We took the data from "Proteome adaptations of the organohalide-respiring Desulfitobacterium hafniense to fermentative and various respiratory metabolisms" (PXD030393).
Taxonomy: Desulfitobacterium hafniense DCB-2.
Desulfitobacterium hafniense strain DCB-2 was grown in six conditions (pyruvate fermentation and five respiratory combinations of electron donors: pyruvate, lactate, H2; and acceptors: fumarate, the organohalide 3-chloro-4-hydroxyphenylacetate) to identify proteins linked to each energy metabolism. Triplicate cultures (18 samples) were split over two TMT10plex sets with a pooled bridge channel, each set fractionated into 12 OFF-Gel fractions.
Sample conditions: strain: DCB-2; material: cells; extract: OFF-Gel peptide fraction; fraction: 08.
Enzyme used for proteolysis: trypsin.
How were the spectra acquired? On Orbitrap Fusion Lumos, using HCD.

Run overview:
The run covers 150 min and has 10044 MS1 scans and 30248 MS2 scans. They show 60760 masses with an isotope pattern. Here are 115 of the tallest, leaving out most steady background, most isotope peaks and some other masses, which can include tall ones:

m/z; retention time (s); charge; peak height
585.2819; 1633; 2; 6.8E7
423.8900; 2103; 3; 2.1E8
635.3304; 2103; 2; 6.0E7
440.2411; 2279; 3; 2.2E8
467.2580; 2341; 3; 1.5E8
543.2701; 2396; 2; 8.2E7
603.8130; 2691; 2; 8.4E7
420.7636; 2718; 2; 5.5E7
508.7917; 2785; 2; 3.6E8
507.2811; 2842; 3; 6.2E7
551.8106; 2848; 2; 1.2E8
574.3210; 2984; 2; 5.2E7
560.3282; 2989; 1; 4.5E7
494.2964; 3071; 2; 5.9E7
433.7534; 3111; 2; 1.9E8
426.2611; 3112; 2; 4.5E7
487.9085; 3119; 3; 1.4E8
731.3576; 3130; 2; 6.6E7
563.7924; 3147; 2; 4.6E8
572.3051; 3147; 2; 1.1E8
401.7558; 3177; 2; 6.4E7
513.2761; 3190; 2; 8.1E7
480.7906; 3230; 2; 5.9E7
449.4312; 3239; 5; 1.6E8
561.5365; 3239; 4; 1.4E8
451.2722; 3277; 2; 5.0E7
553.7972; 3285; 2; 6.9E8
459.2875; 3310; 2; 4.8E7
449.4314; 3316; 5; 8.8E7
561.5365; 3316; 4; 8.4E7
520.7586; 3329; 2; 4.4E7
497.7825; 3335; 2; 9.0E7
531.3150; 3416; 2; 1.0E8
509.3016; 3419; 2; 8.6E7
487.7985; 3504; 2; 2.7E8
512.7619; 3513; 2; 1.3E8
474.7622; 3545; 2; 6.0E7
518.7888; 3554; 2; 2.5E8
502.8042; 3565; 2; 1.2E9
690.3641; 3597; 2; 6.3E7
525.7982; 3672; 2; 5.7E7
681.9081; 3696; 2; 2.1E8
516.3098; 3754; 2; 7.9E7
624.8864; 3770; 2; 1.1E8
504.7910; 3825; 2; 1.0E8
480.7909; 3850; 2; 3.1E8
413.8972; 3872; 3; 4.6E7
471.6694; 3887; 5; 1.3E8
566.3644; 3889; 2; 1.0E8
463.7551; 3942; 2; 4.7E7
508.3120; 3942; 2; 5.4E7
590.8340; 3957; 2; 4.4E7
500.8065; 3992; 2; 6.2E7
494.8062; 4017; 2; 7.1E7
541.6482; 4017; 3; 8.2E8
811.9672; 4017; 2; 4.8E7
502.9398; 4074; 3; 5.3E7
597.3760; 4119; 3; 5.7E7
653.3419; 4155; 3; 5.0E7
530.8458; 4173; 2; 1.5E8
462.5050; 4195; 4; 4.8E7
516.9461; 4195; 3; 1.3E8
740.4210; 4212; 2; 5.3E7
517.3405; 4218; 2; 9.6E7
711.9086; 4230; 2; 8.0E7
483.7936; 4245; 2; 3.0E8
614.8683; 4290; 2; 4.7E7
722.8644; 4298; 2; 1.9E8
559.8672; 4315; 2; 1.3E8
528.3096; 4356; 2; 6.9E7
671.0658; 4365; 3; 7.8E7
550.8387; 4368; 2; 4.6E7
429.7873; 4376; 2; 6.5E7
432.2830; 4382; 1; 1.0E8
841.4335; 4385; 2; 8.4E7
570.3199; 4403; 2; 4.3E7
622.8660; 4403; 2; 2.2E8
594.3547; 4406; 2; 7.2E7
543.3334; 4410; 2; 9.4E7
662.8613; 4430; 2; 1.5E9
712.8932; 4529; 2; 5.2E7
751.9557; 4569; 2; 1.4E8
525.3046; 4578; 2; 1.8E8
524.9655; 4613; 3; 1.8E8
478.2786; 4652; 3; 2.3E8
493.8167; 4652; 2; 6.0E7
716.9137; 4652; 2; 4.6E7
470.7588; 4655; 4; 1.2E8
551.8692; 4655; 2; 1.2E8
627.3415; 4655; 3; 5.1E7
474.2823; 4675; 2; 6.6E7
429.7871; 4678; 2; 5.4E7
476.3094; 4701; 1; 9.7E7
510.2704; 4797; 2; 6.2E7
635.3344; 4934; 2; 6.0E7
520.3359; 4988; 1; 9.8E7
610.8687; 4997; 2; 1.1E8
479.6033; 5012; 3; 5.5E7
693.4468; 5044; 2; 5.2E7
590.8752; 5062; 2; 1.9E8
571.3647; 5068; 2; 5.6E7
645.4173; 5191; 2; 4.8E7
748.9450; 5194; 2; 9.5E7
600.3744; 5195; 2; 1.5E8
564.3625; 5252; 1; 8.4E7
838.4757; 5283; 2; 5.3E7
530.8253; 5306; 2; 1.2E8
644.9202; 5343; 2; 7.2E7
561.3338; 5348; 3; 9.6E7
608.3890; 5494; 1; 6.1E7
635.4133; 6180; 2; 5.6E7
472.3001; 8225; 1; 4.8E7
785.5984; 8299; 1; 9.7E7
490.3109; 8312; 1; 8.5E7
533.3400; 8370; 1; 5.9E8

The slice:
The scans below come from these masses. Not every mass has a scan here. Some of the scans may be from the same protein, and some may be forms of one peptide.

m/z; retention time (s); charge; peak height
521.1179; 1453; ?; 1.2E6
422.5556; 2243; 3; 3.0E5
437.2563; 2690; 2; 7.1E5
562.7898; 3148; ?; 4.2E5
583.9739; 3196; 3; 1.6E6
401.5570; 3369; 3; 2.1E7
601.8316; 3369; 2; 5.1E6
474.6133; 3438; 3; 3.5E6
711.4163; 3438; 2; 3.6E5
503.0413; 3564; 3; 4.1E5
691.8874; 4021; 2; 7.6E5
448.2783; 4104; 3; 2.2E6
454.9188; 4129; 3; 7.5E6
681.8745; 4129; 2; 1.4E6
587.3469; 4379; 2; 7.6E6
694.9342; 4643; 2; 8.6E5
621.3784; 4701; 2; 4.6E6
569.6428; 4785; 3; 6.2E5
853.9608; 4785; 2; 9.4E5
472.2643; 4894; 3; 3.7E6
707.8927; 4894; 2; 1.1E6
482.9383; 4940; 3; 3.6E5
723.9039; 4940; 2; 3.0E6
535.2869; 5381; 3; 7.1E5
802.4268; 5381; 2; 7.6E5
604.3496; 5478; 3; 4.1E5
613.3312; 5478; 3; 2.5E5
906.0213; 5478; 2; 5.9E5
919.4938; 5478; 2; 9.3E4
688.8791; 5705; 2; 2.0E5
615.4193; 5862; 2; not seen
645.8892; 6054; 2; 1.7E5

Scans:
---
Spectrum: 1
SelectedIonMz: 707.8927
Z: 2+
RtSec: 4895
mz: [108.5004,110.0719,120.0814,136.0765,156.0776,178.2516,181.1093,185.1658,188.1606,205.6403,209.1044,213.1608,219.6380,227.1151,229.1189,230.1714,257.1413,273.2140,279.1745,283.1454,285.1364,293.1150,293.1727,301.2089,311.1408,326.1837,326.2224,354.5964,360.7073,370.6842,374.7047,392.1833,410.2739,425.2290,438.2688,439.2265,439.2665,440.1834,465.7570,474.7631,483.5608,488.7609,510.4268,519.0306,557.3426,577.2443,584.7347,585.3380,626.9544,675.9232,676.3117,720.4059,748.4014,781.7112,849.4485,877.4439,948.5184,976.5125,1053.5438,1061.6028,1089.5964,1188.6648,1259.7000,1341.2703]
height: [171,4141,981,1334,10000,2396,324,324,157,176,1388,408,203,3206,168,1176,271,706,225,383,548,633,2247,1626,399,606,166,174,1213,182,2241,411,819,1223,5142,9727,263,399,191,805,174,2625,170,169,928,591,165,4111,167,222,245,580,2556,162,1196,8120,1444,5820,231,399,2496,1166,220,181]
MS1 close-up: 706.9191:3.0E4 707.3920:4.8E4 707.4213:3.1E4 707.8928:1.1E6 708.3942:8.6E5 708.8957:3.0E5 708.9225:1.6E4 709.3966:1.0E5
Peptide matches:
1. [TMT6plex]-AHFYEVIVAH [very strong, 99%]
Peak labels: imm. H 110.0719; imm. F 120.0814; imm. Y 136.0765; y1 156.0776; internal VI-CO 185.1658; y2-H2O 209.1044; internal VI 213.1608; y2 227.1151; internal EV 229.1189; intact tag 230.1714; internal HF-CO 257.1413; a1 273.2140; internal FY-CO 283.1454; internal HF 285.1364; internal YE 293.1150; b1 301.2089; internal FY 311.1408; y3 326.1837; internal YEV 392.1833; a2 410.2739; b2 438.2688; b5++ 439.2265; y4 439.2665; internal FYE 440.1834; b6++ 488.7609; a3 557.3426; internal HFYE 577.2443; b3 585.3380; a4 720.4059; b4 748.4014; a5 849.4485; b5 877.4439; a6 948.5184; b6 976.5125; a7 1061.6028; b7 1089.5964; b8 1188.6648; b9 1259.7000

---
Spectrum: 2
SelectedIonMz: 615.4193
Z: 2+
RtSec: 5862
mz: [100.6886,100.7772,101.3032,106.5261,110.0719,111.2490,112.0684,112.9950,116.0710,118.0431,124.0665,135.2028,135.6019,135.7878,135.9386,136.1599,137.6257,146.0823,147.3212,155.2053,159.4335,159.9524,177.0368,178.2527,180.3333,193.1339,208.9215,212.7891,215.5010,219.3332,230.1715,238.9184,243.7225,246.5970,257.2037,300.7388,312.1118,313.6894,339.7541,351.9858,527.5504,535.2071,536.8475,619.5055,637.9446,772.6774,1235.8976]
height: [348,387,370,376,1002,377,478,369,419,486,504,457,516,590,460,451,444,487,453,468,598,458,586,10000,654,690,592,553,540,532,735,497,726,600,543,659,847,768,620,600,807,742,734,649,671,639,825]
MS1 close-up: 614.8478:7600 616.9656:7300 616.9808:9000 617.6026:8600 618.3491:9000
Peptide matches: not identified

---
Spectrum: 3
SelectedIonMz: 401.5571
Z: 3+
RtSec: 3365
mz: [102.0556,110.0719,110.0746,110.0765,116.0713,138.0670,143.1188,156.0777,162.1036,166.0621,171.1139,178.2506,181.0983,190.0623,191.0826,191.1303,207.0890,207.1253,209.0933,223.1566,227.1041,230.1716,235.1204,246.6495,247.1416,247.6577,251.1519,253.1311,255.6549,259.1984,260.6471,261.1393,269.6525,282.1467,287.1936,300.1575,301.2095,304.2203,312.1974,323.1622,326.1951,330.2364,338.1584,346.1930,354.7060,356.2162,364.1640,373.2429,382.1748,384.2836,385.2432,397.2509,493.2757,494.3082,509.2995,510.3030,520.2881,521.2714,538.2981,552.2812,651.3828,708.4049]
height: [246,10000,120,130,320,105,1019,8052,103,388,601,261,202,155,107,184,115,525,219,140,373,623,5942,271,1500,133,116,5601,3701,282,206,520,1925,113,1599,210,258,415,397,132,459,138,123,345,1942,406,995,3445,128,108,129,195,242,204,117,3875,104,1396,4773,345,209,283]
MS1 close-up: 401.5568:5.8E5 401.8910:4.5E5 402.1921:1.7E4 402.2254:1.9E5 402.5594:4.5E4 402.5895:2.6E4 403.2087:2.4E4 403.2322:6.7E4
Peptide matches:
1. [TMT6plex]-GNHLGLEPH [very strong, 99%]
Peak labels: imm. E 102.0556; imm. H 110.0719; y1-H2O 138.0670; internal LG-CO 143.1188; y1 156.0777; internal LG 171.1139; internal EP-H2O 209.0933; internal HL-CO 223.1566; internal EP 227.1041; intact tag 230.1716; y2-H2O 235.1204; internal HL 251.1519; y2 253.1311; a1 259.1984; b3-H2O++ 260.6471; b3-NH3++ 261.1393; b3++ 269.6525; internal GLE-H2O 282.1467; b1 287.1936; internal GLE 300.1575; b4++ 326.1951; b5-NH3++ 346.1930; b5++ 354.7060; y3-H2O 364.1640; a2 373.2429; y3 382.1748; a3 510.3030; b3-H2O 520.2881; b3-NH3 521.2714; b3 538.2981; y5 552.2812; b4 651.3828; b5 708.4049

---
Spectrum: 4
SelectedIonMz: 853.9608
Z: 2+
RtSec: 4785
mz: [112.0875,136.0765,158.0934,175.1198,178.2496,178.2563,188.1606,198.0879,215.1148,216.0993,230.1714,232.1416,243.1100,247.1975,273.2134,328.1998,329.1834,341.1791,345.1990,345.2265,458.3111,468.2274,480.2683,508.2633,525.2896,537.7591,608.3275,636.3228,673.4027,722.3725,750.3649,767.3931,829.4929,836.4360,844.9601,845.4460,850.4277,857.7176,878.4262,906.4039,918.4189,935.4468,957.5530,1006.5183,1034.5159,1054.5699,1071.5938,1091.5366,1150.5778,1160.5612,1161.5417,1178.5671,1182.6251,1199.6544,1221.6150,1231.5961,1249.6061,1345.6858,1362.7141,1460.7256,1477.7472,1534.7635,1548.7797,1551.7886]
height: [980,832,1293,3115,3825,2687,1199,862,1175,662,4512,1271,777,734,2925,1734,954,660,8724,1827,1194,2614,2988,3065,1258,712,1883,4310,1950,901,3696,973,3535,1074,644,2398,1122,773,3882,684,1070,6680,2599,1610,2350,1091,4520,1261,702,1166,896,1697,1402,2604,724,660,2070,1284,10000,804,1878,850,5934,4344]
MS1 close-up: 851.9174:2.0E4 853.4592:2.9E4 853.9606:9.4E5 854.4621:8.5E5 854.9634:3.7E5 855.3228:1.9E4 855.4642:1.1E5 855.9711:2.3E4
Peptide matches:
1. [TMT6plex]-DYQNQGVGSALLGR [very strong, 99%]
Peak labels: imm. R-NH3 112.0875; imm. Y 136.0765; y1-NH3 158.0934; y1 175.1198; internal GSA-H2O 198.0879; y2-NH3 215.1148; internal GSA 216.0993; intact tag 230.1714; y2 232.1416; internal QN 243.1100; y3-NH3 328.1998; internal GSAL 329.1834; b1 345.1990; y3 345.2265; y4 458.3111; a2 480.2683; b2 508.2633; a3 608.3275; b3 636.3228; y7 673.4027; a4 722.3725; b4 750.3649; y9 829.4929; precursor-H2O++ 844.9601; precursor-NH3++ 845.4460; a5 850.4277; b5 878.4262; b6-NH3 918.4189; b6 935.4468; y10 957.5530; a7 1006.5183; b7 1034.5159; y11-NH3 1054.5699; y11 1071.5938; b8 1091.5366; a9 1150.5778; b9-H2O 1160.5612; b9-NH3 1161.5417; b9 1178.5671; y12-NH3 1182.6251; y12 1199.6544; a10 1221.6150; b10-H2O 1231.5961; b10 1249.6061; y13-NH3 1345.6858; y13 1362.7141

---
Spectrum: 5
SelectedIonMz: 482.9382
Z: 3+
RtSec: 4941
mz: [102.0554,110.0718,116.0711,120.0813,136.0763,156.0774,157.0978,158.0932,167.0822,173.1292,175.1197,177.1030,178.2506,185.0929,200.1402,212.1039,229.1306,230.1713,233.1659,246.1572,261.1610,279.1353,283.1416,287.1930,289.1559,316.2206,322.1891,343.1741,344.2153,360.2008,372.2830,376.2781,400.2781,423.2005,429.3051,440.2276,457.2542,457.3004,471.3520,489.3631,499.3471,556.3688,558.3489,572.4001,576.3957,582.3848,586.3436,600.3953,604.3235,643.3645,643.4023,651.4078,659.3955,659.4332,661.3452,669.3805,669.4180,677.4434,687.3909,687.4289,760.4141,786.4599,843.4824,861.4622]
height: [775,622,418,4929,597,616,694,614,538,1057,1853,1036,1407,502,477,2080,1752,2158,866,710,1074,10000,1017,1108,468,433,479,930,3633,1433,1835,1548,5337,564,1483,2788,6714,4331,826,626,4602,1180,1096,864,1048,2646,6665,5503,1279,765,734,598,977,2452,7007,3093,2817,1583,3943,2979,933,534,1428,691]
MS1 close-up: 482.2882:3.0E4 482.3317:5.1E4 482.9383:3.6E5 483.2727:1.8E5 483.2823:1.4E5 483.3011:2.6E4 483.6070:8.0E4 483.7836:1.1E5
Peptide matches:
1. [TMT6plex]-NLETVGFPNAR [very strong, 99%]
Peak labels: imm. E 102.0554; imm. F 120.0813; internal VG 157.0978; y1-NH3 158.0932; y1 175.1197; internal PN 212.1039; y4++ 229.1306; intact tag 230.1713; y2 246.1572; internal PNA 283.1416; a1 316.2206; y3-NH3 343.1741; b1 344.2153; y3 360.2008; a2 429.3051; y4-NH3 440.2276; y4 457.2542; b2 457.3004; a3 558.3489; b3 586.3436; y5 604.3235; a4 659.3955; y6 661.3452; b4-H2O 669.3805; b4 687.3909; y7 760.4141; b5 786.4599; b6 843.4824; y8 861.4622

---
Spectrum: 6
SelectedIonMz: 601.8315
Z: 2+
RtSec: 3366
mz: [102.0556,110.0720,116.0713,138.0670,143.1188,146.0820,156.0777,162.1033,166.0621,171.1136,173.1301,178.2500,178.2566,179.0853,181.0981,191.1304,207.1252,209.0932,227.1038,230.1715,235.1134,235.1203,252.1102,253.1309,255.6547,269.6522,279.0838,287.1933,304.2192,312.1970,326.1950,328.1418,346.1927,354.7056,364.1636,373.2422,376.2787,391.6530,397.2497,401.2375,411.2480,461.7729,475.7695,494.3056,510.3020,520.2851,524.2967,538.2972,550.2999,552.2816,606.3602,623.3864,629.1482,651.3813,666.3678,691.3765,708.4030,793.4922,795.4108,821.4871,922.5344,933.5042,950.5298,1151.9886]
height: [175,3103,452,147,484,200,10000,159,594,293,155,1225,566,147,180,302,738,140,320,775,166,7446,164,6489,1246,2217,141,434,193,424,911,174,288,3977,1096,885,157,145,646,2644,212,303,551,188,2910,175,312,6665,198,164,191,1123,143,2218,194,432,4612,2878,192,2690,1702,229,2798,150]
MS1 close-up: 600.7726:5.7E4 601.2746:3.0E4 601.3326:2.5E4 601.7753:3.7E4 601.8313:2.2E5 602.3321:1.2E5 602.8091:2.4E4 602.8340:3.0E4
The same neutral mass as scan 3, at another charge and at about the same time. Recurring here: scan 3's b3, b4, b4++, b5, b5++, y1, y2 and y5.
Peptide matches:
1. [TMT6plex]-GNHLGLEPH [very strong, 99%]
Peak labels: imm. E 102.0556; imm. H 110.0720; y1-H2O 138.0670; internal LG-CO 143.1188; y1 156.0777; internal LG 171.1136; internal EP-H2O 209.0932; internal EP 227.1038; intact tag 230.1715; y2-H2O 235.1203; internal NH 252.1102; y2 253.1309; b1 287.1933; b4++ 326.1950; b5-NH3++ 346.1927; b5++ 354.7056; y3-H2O 364.1636; a2 373.2422; b2 401.2375; b6++ 411.2480; b7++ 475.7695; a3 510.3020; b3-H2O 520.2851; b8++ 524.2967; b3 538.2972; y5 552.2816; a4 623.3864; b4 651.3813; b5-NH3 691.3765; b5 708.4030; a6 793.4922; b6 821.4871; a7 922.5344; b7-NH3 933.5042; b7 950.5298

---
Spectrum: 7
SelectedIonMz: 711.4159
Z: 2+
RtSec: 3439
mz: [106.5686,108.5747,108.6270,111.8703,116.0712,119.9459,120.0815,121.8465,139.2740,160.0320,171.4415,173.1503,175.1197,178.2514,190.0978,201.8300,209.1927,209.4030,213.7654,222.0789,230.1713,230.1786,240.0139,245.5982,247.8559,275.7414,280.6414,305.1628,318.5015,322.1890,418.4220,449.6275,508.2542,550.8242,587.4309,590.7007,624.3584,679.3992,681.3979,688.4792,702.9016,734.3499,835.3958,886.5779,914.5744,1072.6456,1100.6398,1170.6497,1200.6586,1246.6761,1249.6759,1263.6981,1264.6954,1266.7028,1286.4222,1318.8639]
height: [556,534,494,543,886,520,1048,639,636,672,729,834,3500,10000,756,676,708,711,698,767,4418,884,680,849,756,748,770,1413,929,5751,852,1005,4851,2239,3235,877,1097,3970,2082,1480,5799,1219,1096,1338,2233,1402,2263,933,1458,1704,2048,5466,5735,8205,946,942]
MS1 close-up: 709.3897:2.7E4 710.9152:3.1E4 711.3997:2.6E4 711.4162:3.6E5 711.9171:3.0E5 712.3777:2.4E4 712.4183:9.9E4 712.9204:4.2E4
Peptide matches:
1. [TMT6plex]-K[TMT6plex]TPEGEFR [strong, 95%]
Peak labels: imm. F 120.0815; y1 175.1197; intact tag 230.1713; y2-NH3 305.1628; y2 322.1890; y4 508.2542; b6++ 550.8242; b1 587.4309; b7++ 624.3584; b2 688.4792; precursor-NH3++ 702.9016; y6 734.3499; y7 835.3958; a4 886.5779; b4 914.5744; a6 1072.6456; b6 1100.6398

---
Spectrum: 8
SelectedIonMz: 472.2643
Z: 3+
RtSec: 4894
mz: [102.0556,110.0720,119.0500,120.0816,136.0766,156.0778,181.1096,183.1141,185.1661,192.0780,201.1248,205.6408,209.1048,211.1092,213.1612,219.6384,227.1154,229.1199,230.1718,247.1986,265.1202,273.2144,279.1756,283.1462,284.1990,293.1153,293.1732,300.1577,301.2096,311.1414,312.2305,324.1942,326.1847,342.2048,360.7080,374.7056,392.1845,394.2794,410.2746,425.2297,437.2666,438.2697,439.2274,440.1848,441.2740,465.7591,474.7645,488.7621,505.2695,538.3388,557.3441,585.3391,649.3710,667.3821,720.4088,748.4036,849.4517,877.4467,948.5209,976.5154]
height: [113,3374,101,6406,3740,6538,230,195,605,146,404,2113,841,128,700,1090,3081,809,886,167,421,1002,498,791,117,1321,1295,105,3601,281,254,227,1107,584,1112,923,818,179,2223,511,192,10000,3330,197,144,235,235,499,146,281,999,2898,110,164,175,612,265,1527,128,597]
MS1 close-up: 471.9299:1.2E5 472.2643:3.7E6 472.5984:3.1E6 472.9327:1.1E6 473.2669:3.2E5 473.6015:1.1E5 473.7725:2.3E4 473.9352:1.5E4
The same neutral mass as scan 1, at another charge and at about the same time. The peaks in common include that scan's b4, b5, b5++, b6, b6++, y1, y2 and y3.
Peptide matches:
1. [TMT6plex]-AHFYEVIVAH [very strong, 99%]
Peak labels: imm. E 102.0556; imm. H 110.0720; imm. F 120.0816; imm. Y 136.0766; y1 156.0778; internal VI-CO 185.1661; internal EV-CO 201.1248; y2-H2O 209.1048; internal EV-H2O 211.1092; internal VI 213.1612; b2++ 219.6384; y2 227.1154; internal EV 229.1199; intact tag 230.1718; internal YE-CO 265.1202; a1 273.2144; internal FY-CO 283.1462; internal IVA 284.1990; internal YE 293.1153; b3++ 293.1732; b1 301.2096; internal FY 311.1414; internal VIV 312.2305; internal EVI-H2O 324.1942; y3 326.1847; internal EVI 342.2048; b4++ 374.7056; internal YEV 392.1845; a2 410.2746; b2 438.2697; b5++ 439.2274; internal FYE 440.1848; internal EVIV 441.2740; b6++ 488.7621; internal YEVI 505.2695; y5 538.3388; a3 557.3441; b3 585.3391; y6-H2O 649.3710; y6 667.3821; a4 720.4088; b4 748.4036; a5 849.4517; b5 877.4467; a6 948.5209; b6 976.5154

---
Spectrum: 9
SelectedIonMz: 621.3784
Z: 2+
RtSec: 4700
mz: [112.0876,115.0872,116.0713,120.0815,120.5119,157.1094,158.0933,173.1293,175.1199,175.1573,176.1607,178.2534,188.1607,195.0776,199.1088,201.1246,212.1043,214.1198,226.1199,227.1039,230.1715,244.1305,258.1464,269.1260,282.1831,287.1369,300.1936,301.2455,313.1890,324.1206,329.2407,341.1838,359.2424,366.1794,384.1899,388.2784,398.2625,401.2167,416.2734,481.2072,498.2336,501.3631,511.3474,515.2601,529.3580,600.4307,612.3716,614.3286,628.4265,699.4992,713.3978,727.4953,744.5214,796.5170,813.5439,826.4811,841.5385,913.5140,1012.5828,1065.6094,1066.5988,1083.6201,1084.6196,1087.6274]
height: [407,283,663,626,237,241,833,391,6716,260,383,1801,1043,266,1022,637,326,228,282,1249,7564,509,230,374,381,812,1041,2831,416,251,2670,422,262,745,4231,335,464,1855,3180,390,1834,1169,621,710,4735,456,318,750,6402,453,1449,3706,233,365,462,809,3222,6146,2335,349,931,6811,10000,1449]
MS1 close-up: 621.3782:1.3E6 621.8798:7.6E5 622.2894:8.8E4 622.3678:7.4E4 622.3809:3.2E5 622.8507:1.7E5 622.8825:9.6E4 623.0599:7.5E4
Peptide matches:
1. [TMT6plex]-VSIVVNPER [very strong, 99%]
Peak labels: imm. R-NH3 112.0876; y1-H2O 157.1094; y1-NH3 158.0933; internal SI-CO 173.1293; y1 175.1199; internal PE-CO 199.1088; internal SI 201.1246; internal NP 212.1043; internal VN 214.1198; internal PE 227.1039; intact tag 230.1715; internal SIV-H2O 282.1831; y2-NH3 287.1369; internal SIV 300.1936; a1 301.2455; internal VVN 313.1890; b1 329.2407; y3-NH3 384.1899; a2 388.2784; b2-H2O 398.2625; y3 401.2167; b2 416.2734; y4-NH3 498.2336; a3 501.3631; b3-H2O 511.3474; y4 515.2601; b3 529.3580; a4 600.4307; precursor-H2O++ 612.3716; y5 614.3286; b4 628.4265; a5 699.4992; y6 713.3978; b5 727.4953; a6 813.5439; y7 826.4811; b6 841.5385; y8 913.5140

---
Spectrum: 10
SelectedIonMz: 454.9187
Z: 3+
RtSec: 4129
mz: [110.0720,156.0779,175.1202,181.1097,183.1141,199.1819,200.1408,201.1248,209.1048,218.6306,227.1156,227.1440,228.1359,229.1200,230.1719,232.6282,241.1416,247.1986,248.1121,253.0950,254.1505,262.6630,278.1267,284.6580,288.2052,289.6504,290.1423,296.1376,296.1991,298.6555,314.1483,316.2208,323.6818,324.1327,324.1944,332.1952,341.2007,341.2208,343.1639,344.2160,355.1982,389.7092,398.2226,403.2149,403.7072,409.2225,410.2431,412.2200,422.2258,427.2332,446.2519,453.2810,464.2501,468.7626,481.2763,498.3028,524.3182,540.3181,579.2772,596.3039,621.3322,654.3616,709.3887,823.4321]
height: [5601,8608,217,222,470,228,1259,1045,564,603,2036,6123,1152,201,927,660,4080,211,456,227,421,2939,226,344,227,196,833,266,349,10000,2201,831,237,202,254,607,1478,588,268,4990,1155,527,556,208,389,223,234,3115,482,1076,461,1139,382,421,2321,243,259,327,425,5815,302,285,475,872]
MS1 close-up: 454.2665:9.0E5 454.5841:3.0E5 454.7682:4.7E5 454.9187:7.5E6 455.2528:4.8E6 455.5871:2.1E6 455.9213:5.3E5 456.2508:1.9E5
Peptide matches:
1. [TMT6plex]-NHDINLLSAH [very strong, 99%]
Peak labels: imm. H 110.0720; y1 156.0779; internal LS-H2O 183.1141; internal IN-CO 200.1408; internal LS 201.1248; y2-H2O 209.1048; y2 227.1156; internal IN 228.1359; internal DI 229.1200; intact tag 230.1719; b2-NH3++ 232.6282; b2++ 241.1416; internal HD 253.0950; b3-H2O++ 289.6504; b3-NH3++ 290.1423; y3-H2O 296.1376; b3++ 298.6555; y3 314.1483; a1 316.2208; internal INL 341.2208; internal DIN 343.1639; b1 344.2160; b4++ 355.1982; b5-H2O++ 403.2149; b5-NH3++ 403.7072; y4-H2O 409.2225; b5++ 412.2200; y4 427.2332; a2 453.2810; b2-NH3 464.2501; b6++ 468.7626; b2 481.2763; y5 540.3181; b3-NH3 579.2772; b3 596.3039; y6 654.3616; b4 709.3887; b5 823.4321

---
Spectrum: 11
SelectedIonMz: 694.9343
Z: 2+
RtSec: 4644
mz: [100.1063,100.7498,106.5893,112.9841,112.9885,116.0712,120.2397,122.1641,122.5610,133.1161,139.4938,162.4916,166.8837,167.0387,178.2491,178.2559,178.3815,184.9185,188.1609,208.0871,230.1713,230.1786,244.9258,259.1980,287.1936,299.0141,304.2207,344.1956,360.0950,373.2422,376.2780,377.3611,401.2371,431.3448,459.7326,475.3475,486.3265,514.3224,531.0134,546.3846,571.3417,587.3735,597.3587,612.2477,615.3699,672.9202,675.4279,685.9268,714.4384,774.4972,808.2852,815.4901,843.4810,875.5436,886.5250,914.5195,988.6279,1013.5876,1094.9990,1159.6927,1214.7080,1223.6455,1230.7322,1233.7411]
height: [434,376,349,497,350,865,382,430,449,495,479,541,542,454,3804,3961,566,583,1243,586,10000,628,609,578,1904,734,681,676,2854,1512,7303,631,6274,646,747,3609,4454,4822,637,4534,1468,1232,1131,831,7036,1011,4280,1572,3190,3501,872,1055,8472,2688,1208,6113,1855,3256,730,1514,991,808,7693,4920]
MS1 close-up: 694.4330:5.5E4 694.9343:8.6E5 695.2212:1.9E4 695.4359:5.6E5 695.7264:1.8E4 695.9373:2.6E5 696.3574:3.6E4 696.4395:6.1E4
Peptide matches:
1. [TMT6plex]-GNLTVEAVK[TMT6plex] [very strong, 99%]
Peak labels: intact tag 230.1713; a1 259.1980; b1 287.1936; a2 373.2422; y1 376.2780; b2 401.2371; y2 475.3475; a3 486.3265; b3 514.3224; y3 546.3846; a4 587.3735; b4-H2O 597.3587; b4 615.3699; y4 675.4279; precursor-H2O++ 685.9268; b5 714.4384; y5 774.4972; a6 815.4901; b6 843.4810; y6 875.5436; a7 886.5250; b7 914.5195; y7 988.6279; b8 1013.5876

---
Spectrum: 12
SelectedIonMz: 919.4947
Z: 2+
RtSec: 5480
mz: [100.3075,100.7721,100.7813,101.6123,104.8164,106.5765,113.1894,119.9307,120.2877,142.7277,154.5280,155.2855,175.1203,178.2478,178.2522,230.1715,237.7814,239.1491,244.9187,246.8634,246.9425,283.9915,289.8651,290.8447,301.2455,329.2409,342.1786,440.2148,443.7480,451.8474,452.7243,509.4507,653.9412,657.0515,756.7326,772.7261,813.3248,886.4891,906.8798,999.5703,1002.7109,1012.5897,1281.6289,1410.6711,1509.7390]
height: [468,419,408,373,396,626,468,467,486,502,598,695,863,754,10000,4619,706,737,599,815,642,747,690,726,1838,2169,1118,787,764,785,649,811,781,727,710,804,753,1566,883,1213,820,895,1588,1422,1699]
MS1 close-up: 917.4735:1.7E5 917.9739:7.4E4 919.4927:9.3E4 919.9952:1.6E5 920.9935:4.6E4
Peptide matches:
1. [TMT6plex]-VVEGTNGLFVAM[Oxidation]P[Oxidation]SR [very weak, 25%]
Peak labels: y1 175.1203; intact tag 230.1715; a1 301.2455; b1 329.2409; b7 886.4891; b8 999.5703; y12 1281.6289; y13 1410.6711; y14 1509.7390

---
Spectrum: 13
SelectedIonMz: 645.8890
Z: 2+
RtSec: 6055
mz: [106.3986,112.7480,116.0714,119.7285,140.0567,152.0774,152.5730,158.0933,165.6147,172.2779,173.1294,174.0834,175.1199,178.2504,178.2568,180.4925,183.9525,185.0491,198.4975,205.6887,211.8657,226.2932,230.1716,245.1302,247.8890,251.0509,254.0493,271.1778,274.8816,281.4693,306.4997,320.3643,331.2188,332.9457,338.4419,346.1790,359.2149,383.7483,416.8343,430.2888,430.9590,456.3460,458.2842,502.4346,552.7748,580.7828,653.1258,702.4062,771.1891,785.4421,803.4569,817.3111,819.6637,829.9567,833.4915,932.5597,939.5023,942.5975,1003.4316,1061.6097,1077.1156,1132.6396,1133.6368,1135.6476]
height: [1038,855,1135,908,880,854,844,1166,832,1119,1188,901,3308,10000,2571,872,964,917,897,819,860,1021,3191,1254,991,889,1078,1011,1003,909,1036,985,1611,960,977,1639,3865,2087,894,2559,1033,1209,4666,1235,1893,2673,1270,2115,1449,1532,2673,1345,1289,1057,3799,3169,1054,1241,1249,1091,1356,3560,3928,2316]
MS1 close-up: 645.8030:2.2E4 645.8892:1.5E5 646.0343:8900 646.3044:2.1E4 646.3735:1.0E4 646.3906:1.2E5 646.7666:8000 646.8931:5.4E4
Peptide matches:
1. [TMT6plex]-EVPFTLSLR [moderate, 75%]
Peak labels: y1-NH3 158.0933; y1 175.1199; intact tag 230.1716; y2-NH3 271.1778; a1 331.2188; internal PFT 346.1790; b1 359.2149; a2 430.2888; b2 458.2842; b4 702.4062; b5-H2O 785.4421; b5 803.4569; y7 833.4915; y8 932.5597

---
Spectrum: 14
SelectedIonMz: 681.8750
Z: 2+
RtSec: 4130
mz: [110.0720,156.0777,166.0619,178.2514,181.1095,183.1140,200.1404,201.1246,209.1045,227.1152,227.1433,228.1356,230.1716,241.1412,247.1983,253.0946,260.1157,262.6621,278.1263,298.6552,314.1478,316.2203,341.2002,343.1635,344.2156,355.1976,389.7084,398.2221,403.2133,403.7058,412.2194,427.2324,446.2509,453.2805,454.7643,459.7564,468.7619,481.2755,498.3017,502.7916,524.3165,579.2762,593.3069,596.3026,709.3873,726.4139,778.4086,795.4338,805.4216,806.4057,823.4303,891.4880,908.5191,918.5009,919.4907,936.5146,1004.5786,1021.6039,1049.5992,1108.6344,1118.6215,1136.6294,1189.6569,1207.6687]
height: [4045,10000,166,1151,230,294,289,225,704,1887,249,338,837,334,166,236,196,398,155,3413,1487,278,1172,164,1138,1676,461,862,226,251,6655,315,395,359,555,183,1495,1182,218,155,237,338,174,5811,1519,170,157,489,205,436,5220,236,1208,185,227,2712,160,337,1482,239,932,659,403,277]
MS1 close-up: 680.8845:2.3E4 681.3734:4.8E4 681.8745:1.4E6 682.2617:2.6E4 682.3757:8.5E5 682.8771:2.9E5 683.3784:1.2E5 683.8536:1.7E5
Same neutral mass as scan 10, at another charge and at about the same time. Shared peaks include that scan's b4, b5, b5++, b6++, y1, y2, y3 and y4.
Peptide matches:
1. [TMT6plex]-NHDINLLSAH [very strong, 99%]
Peak labels: imm. H 110.0720; y1 156.0777; internal LS-H2O 183.1140; internal IN-CO 200.1404; internal LS 201.1246; y2-H2O 209.1045; y2 227.1152; internal IN 228.1356; intact tag 230.1716; internal HD 253.0946; y3 314.1478; a1 316.2203; internal DIN 343.1635; b1 344.2156; b5-H2O++ 403.2133; b5-NH3++ 403.7058; b5++ 412.2194; y4 427.2324; a2 453.2805; b6-H2O++ 459.7564; b6++ 468.7619; b2 481.2755; b3-NH3 579.2762; b3 596.3026; b4 709.3873; a5 795.4338; b5-H2O 805.4216; b5-NH3 806.4057; b5 823.4303; a6 908.5191; b6-H2O 918.5009; b6-NH3 919.4907; b6 936.5146; a7 1021.6039; b7 1049.5992; a8 1108.6344; b8-H2O 1118.6215; b8 1136.6294; b9-H2O 1189.6569; b9 1207.6687

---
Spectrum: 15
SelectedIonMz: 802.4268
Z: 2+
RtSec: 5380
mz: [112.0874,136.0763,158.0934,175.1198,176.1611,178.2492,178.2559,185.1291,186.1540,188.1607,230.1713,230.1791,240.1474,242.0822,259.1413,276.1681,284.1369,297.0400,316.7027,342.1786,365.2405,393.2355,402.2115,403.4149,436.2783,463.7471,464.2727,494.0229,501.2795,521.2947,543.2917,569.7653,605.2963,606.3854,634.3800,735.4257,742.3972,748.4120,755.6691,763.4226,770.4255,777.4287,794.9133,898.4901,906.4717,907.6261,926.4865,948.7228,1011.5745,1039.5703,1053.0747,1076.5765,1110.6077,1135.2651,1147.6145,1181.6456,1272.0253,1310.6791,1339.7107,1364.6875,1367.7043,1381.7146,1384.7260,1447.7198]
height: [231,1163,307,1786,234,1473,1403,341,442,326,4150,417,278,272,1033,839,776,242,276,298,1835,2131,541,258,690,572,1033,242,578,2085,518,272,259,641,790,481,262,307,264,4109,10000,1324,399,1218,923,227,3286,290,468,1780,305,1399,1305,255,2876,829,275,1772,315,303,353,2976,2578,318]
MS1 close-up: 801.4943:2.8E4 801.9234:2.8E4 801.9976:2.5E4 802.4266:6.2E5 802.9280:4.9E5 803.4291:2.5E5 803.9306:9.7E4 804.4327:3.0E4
Peptide matches:
1. [TMT6plex]-YAGIEYIAAM[Oxidation]TR [very strong, 99%]
Peak labels: imm. R-NH3 112.0874; imm. Y 136.0763; y1-NH3 158.0934; y1 175.1198; intact tag 230.1713; y2-NH3 259.1413; y2 276.1681; a1 365.2405; b1 393.2355; a2 436.2783; b2 464.2727; y5-CH4SO 501.2795; b3 521.2947; a4 606.3854; b4 634.3800; a5 735.4257; b5 763.4226; precursor-CH4SO++ 770.4255; y7-CH4SO 777.4287; a6 898.4901; y8-CH4SO 906.4717; b6 926.4865; a7 1011.5745; b7 1039.5703; y10-CH4SO 1076.5765; b8 1110.6077; y11-CH4SO 1147.6145; b9 1181.6456; b10-H2O 1310.6791

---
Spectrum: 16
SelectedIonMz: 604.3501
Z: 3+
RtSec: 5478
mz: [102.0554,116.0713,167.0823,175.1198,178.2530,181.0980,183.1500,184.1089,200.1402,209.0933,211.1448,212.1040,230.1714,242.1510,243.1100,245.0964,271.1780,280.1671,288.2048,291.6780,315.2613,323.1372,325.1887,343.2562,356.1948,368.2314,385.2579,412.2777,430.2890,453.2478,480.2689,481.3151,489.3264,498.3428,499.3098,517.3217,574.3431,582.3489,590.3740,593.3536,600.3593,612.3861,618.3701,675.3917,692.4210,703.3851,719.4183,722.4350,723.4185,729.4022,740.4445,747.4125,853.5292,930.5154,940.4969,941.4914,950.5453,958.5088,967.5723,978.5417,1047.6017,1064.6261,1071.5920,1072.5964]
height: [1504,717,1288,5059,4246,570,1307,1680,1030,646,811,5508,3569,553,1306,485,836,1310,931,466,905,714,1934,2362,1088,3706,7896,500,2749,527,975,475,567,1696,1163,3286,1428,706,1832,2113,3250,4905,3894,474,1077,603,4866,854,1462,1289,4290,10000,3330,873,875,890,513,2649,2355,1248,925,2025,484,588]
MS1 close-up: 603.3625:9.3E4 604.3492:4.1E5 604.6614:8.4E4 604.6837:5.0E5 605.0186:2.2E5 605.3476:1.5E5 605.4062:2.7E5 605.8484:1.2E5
Peptide matches:
1. [TMT6plex]-LSSTEPNLQNIPIR [very strong, 99%]
Peak labels: imm. E 102.0554; y1 175.1198; internal IP-CO 183.1500; internal PN-CO 184.1089; internal IP 211.1448; internal PN 212.1040; intact tag 230.1714; internal LQ 242.1510; internal QN 243.1100; y2-NH3 271.1780; y2 288.2048; a1 315.2613; internal PNL 325.1887; b1 343.2562; internal NLQ 356.1948; y3-NH3 368.2314; y3 385.2579; b2-H2O 412.2777; b2 430.2890; internal PNLQ 453.2478; y4-NH3 481.3151; a3 489.3264; y4 498.3428; b3-H2O 499.3098; b3 517.3217; a4 590.3740; b4-H2O 600.3593; y5 612.3861; b4 618.3701; a5 719.4183; y6-NH3 723.4185; b5-H2O 729.4022; y6 740.4445; b5 747.4125; y7 853.5292; a7 930.5154; b7-H2O 940.4969; b7-NH3 941.4914; y8-NH3 950.5453; b7 958.5088; y8 967.5723; y9-NH3 1047.6017; y9 1064.6261; b8 1071.5920; b8 iso1 1072.5964

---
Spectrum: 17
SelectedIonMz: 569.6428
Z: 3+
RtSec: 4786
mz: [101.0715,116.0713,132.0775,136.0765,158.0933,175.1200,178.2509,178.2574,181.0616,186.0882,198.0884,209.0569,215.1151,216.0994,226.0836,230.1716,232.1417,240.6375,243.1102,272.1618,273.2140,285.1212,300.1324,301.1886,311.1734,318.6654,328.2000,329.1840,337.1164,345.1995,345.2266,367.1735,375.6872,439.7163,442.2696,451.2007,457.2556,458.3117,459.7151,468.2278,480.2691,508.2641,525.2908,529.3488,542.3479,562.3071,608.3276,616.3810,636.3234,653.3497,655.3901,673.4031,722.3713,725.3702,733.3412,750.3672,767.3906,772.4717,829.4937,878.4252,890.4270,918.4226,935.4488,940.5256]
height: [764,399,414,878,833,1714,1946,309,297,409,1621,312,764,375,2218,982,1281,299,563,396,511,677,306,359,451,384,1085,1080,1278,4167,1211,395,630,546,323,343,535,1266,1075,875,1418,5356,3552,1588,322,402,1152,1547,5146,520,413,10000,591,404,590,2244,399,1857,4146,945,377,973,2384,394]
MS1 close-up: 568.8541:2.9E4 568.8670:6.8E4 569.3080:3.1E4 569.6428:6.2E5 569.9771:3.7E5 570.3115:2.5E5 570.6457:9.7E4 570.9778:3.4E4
The same neutral mass as scan 4, at another charge and at about the same time. The peaks in common include scan 4's b5, b6, y1, y2, y3, y4, y7 and y9.
Peptide matches:
1. [TMT6plex]-DYQNQGVGSALLGR [very strong, 99%]
Peak labels: imm. Q 101.0715; imm. Y 136.0765; y1-NH3 158.0933; y1 175.1200; internal QG 186.0882; internal GSA-H2O 198.0884; y2-NH3 215.1151; internal GSA 216.0994; intact tag 230.1716; y2 232.1417; internal QN 243.1102; internal SAL 272.1618; internal NQG 300.1324; y3-NH3 328.2000; internal GSAL 329.1840; b1 345.1995; y3 345.2266; y4 458.3117; a2 480.2691; b2 508.2641; y5 529.3488; a3 608.3276; y6 616.3810; b3 636.3234; y7-H2O 655.3901; y7 673.4031; a4 722.3713; b4-NH3 733.3412; b4 750.3672; y8 772.4717; y9 829.4937; b5 878.4252; b6-NH3 918.4226; b6 935.4488; y10-NH3 940.5256

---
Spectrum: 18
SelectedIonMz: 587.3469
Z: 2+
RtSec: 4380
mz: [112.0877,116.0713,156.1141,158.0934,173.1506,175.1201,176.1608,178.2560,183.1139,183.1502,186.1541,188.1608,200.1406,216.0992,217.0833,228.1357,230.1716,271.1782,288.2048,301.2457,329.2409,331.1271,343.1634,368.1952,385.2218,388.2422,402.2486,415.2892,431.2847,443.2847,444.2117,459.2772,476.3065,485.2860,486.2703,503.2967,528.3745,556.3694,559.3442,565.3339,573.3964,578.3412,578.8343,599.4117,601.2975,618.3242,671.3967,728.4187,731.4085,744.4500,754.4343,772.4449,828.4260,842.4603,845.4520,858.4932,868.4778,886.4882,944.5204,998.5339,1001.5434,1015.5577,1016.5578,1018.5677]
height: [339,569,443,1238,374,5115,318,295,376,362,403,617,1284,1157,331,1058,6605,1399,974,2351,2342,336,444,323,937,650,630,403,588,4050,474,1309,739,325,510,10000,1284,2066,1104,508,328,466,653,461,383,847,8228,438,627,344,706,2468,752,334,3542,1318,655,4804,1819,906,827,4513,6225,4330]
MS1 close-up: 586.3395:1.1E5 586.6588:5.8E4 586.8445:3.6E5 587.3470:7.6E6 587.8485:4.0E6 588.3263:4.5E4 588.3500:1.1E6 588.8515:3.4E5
Peptide matches:
1. [TMT6plex]-VNIDTNIR [very strong, 99%]
Peak labels: imm. R-NH3 112.0877; y1-NH3 158.0934; y1 175.1201; internal NI-CO 200.1406; internal TN 216.0992; internal DT 217.0833; internal NI 228.1357; intact tag 230.1716; y2-NH3 271.1782; y2 288.2048; a1 301.2457; b1 329.2409; internal DTN 331.1271; internal NID 343.1634; y3-NH3 385.2218; y3 402.2486; a2 415.2892; b2 443.2847; internal NIDT 444.2117; y4-H2O 485.2860; y4-NH3 486.2703; y4 503.2967; a3 528.3745; b3 556.3694; precursor-H2O++ 578.3412; precursor-NH3++ 578.8343; y5-NH3 601.2975; y5 618.3242; b4 671.3967; y6 731.4085; a5 744.4500; b5-H2O 754.4343; b5 772.4449; y7-NH3 828.4260; y7 845.4520; a6 858.4932; b6-H2O 868.4778; b6 886.4882

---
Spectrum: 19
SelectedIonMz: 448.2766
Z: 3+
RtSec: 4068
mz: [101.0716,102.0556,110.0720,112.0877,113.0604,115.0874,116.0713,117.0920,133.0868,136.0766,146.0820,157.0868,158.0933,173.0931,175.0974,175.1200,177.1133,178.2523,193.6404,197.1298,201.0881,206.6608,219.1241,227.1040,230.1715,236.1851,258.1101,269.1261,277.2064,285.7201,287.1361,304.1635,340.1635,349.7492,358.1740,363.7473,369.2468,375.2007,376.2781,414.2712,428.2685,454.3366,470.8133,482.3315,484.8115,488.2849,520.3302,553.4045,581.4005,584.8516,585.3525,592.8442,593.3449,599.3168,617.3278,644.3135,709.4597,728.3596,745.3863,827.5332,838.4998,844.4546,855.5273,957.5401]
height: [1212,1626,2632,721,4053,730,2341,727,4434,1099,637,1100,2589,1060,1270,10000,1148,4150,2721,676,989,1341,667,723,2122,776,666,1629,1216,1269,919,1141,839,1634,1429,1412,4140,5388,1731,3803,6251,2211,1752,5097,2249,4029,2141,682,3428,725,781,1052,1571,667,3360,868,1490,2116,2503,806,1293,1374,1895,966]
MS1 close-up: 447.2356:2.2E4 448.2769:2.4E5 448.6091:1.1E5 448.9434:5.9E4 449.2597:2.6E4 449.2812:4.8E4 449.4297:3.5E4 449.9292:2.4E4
Peptide matches:
1. [TMT6plex]-RLVQEIAER [very strong, 99%]
Peak labels: imm. Q 101.0716; imm. E 102.0556; imm. R-NH3 112.0877; y1-NH3 158.0933; internal AE-CO 173.0931; y1 175.1200; b1++ 193.6404; internal AE 201.0881; intact tag 230.1715; internal QE 258.1101; y2-NH3 287.1361; y2 304.1635; y3-NH3 358.1740; b4++ 363.7473; y3 375.2007; b5++ 428.2685; b2-NH3 482.3315; b6++ 484.8115; y4 488.2849; b7++ 520.3302; b3-NH3 581.4005; b8++ 584.8516; b8++ iso1 585.3525; y5-H2O 599.3168; y5 617.3278; b4-NH3 709.4597; y6-NH3 728.3596; y6 745.3863; a5 827.5332; b5-NH3 838.4998; y7 844.4546; b5 855.5273; y8 957.5401

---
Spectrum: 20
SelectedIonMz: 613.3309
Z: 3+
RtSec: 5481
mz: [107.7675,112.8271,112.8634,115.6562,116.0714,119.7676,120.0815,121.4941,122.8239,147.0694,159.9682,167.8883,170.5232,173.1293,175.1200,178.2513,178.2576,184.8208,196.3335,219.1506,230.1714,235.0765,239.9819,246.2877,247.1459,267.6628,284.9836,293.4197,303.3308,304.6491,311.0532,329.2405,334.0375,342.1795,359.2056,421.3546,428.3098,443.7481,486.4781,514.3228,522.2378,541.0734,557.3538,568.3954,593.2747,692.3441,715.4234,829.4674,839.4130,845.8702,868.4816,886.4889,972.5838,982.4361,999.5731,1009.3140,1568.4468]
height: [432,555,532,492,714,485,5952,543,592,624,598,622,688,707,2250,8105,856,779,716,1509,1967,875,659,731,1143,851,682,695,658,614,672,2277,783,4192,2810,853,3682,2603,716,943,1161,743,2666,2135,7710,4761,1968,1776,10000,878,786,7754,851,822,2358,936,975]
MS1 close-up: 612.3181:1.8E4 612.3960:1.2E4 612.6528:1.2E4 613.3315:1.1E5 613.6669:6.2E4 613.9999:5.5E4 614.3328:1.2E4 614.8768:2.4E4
Peptide matches:
1. [TMT6plex]-VVEGTNGLFVAM[Dioxidation]PSR [strong, 90%]
Peak labels: imm. F 120.0815; y1 175.1200; internal FV-CO 219.1506; intact tag 230.1714; internal AM[Dioxidation] 235.0765; internal FV 247.1459; b1 329.2405; y3-NH3 342.1795; y3 359.2056; b2 428.3098; y4 522.2378; b3 557.3538; y5 593.2747; y6 692.3441; b5 715.4234; b6 829.4674; y7 839.4130; b7-H2O 868.4816; b7 886.4889; b8 999.5731

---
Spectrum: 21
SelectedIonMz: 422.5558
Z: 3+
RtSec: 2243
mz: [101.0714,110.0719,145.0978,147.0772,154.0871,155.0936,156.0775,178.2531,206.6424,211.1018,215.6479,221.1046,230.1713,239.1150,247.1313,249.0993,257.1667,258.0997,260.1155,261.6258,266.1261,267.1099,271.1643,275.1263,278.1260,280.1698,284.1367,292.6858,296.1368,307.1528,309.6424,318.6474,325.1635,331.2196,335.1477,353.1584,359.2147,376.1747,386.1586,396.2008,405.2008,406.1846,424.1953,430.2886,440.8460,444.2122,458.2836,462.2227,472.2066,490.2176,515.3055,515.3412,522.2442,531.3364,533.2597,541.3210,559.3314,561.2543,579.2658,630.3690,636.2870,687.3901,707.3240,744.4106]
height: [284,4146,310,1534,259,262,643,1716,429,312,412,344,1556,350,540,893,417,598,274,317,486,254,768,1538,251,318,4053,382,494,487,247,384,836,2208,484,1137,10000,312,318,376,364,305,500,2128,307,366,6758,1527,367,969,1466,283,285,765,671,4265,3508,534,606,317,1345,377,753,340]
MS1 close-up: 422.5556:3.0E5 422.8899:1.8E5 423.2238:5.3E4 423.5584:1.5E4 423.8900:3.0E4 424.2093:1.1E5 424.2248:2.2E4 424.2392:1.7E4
Peptide matches:
1. [TMT6plex]-EVTAGGTHHQ [very strong, 99%]
Peak labels: imm. Q 101.0714; imm. H 110.0719; y1 147.0772; y3++ 211.1018; internal TH-H2O 221.1046; intact tag 230.1713; internal TH 239.1150; internal HH-CO 247.1313; y4++ 261.6258; y2-H2O 266.1261; y2-NH3 267.1099; internal HH 275.1263; internal GTH-H2O 278.1260; y2 284.1367; internal GTH 296.1368; y6-H2O++ 309.6424; y6++ 318.6474; a1 331.2196; internal GGTH 353.1584; b1 359.2147; internal THH 376.1747; a2 430.2886; b2 458.2836; y4 522.2442; a3 531.3364; b3-H2O 541.3210; b3 559.3314; y5-H2O 561.2543; y5 579.2658; b4 630.3690; y6 636.2870; b5 687.3901; y7 707.3240; b6 744.4106

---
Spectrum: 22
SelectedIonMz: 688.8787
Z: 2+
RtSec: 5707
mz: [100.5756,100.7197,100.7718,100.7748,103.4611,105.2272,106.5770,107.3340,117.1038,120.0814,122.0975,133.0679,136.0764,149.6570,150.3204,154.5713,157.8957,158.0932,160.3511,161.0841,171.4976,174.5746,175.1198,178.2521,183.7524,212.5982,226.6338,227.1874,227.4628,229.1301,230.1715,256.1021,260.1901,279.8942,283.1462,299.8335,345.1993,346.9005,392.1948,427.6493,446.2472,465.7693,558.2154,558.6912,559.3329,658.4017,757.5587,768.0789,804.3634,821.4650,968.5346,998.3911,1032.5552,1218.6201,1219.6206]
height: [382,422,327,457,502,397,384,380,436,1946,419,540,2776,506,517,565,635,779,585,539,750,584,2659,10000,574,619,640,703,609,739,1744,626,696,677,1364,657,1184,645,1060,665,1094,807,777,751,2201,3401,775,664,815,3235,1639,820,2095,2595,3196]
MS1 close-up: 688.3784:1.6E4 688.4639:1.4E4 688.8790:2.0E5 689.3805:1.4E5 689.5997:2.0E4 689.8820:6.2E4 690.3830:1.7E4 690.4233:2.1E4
Peptide matches:
1. [TMT6plex]-DTLVYFYAR [strong, 95%]
Peak labels: imm. F 120.0814; imm. Y 136.0764; y1-NH3 158.0932; y1 175.1198; y2-NH3 229.1301; intact tag 230.1715; b1 345.1993; y3-NH3 392.1948; b2 446.2472; b3 559.3329; b4 658.4017; b5 821.4650; b6 968.5346; y8 1032.5552

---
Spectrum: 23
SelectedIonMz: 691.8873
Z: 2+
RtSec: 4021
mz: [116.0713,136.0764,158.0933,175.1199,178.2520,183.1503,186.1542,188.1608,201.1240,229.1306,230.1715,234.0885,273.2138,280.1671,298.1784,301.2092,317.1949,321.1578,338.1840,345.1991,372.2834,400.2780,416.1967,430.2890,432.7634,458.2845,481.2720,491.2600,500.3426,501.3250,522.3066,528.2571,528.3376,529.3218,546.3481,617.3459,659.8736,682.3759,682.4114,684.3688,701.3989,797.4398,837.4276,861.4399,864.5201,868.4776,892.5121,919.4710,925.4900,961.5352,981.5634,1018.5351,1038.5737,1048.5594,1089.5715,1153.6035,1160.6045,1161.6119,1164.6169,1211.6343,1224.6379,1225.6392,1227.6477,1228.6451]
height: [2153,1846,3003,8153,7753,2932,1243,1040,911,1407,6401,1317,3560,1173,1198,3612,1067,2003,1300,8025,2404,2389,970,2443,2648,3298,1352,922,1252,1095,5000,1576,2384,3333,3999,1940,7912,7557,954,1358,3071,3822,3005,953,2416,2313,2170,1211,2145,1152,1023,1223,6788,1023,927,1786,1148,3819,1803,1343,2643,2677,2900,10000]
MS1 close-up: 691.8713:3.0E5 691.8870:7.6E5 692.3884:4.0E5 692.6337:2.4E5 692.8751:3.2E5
Peptide matches:
1. [TMT6plex]-DIAH[Oxidation]PISSAAR [strong, 90%]
Peak labels: y1-NH3 158.0933; y1 175.1199; y2-NH3 229.1306; intact tag 230.1715; internal PIS-H2O 280.1671; internal PIS 298.1784; y3 317.1949; internal IAH[Oxidation] 338.1840; b1 345.1991; a2 430.2890; b2 458.2845; b7-H2O++ 481.2720; y5 491.2600; a3 501.3250; b3 529.3218; b4 682.3759; y7-NH3 684.3688; y7 701.3989; y8-NH3 837.4276; a6 864.5201; b6 892.5121; y9 925.4900; b7-H2O 961.5352; y10 1038.5737; b8-H2O 1048.5594

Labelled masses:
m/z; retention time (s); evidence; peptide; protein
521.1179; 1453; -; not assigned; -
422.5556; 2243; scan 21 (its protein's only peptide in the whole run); [TMT6plex]-EVTAGGTHHQ; Succinate--CoA ligase (ADP-forming) (B8FRW4) (rests on one peptide)
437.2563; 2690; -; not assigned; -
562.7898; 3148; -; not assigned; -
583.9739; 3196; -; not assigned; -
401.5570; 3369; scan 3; [TMT6plex]-GNHLGLEPH; 4Fe-4S ferredoxin, iron-sulfur binding (B8G0Q6)
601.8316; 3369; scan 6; [TMT6plex]-GNHLGLEPH; 4Fe-4S ferredoxin, iron-sulfur binding (B8G0Q6)
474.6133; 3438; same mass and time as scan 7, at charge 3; [TMT6plex]-K[TMT6plex]TPEGEFR; spoVG
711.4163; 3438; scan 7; [TMT6plex]-K[TMT6plex]TPEGEFR; spoVG
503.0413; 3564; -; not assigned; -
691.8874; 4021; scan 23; [TMT6plex]-DIAH[Oxidation]PISSAAR; spoVG
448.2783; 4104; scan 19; [TMT6plex]-RLVQEIAER; coaBC
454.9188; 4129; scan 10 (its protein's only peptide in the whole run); [TMT6plex]-NHDINLLSAH; Metal dependent phosphohydrolase (B8G2K4) (rests on one peptide)
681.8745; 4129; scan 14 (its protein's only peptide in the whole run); [TMT6plex]-NHDINLLSAH; Metal dependent phosphohydrolase (B8G2K4) (rests on one peptide)
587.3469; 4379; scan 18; [TMT6plex]-VNIDTNIR; Fructose-1,6-bisphosphate aldolase, class II (B8FZ82)
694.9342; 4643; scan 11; [TMT6plex]-GNLTVEAVK[TMT6plex]; Methyl-accepting chemotaxis sensory transducer (B8FPD3)
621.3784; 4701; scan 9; [TMT6plex]-VSIVVNPER; purH
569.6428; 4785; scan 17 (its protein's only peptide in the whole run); [TMT6plex]-DYQNQGVGSALLGR; GCN5-related N-acetyltransferase (B8G2B5) (rests on one peptide)
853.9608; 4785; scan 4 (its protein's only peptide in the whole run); [TMT6plex]-DYQNQGVGSALLGR; GCN5-related N-acetyltransferase (B8G2B5) (rests on one peptide)
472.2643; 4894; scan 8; [TMT6plex]-AHFYEVIVAH; purH
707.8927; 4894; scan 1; [TMT6plex]-AHFYEVIVAH; purH
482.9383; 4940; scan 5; [TMT6plex]-NLETVGFPNAR; 4Fe-4S ferredoxin, iron-sulfur binding (B8G0Q6)
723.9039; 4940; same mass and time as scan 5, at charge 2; [TMT6plex]-NLETVGFPNAR; 4Fe-4S ferredoxin, iron-sulfur binding (B8G0Q6)
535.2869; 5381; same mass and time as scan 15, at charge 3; [TMT6plex]-YAGIEYIAAM[Oxidation]TR; Fructose-1,6-bisphosphate aldolase, class II (B8FZ82)
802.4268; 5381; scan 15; [TMT6plex]-YAGIEYIAAM[Oxidation]TR; Fructose-1,6-bisphosphate aldolase, class II (B8FZ82)
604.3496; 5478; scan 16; [TMT6plex]-LSSTEPNLQNIPIR; polA
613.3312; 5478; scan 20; [TMT6plex]-VVEGTNGLFVAM[Dioxidation]PSR; spoVG
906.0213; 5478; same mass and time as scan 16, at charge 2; [TMT6plex]-LSSTEPNLQNIPIR; polA
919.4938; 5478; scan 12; [TMT6plex]-VVEGTNGLFVAM[Oxidation]P[Oxidation]SR (only a guess); spoVG, if the peptide is right
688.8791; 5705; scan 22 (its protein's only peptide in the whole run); [TMT6plex]-DTLVYFYAR; Uncharacterized protein (B8FX83) (rests on one peptide)
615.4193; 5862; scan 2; not assigned; -
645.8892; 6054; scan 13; [TMT6plex]-EVPFTLSLR (uncertain); addA, if the peptide is right

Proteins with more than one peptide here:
- Scans 1, 8 and 9: 2 peptides of Bifunctional purine biosynthesis protein PurH (purH, B8FP05). These scans cover residues 140-148 and 328-337 of its 518 residues.
- Scans 3, 5 and 6: 2 peptides of 4Fe-4S ferredoxin, iron-sulfur binding (Dhaf_0257, B8G0Q6). These scans cover residues 46-56 and 213-221 of its 542 residues.
- Scans 7, 20 and 23: 3 peptides of Putative septation protein SpoVG (spoVG, B8FY54). These scans cover residues 36-69 of its 84 residues. Scan 12 may belong here too.
- Scans 15 and 18: 2 peptides of Fructose-1,6-bisphosphate aldolase, class II (Dhaf_4839, B8FZ82). These scans cover residues 56-67 and 229-236 of its 284 residues.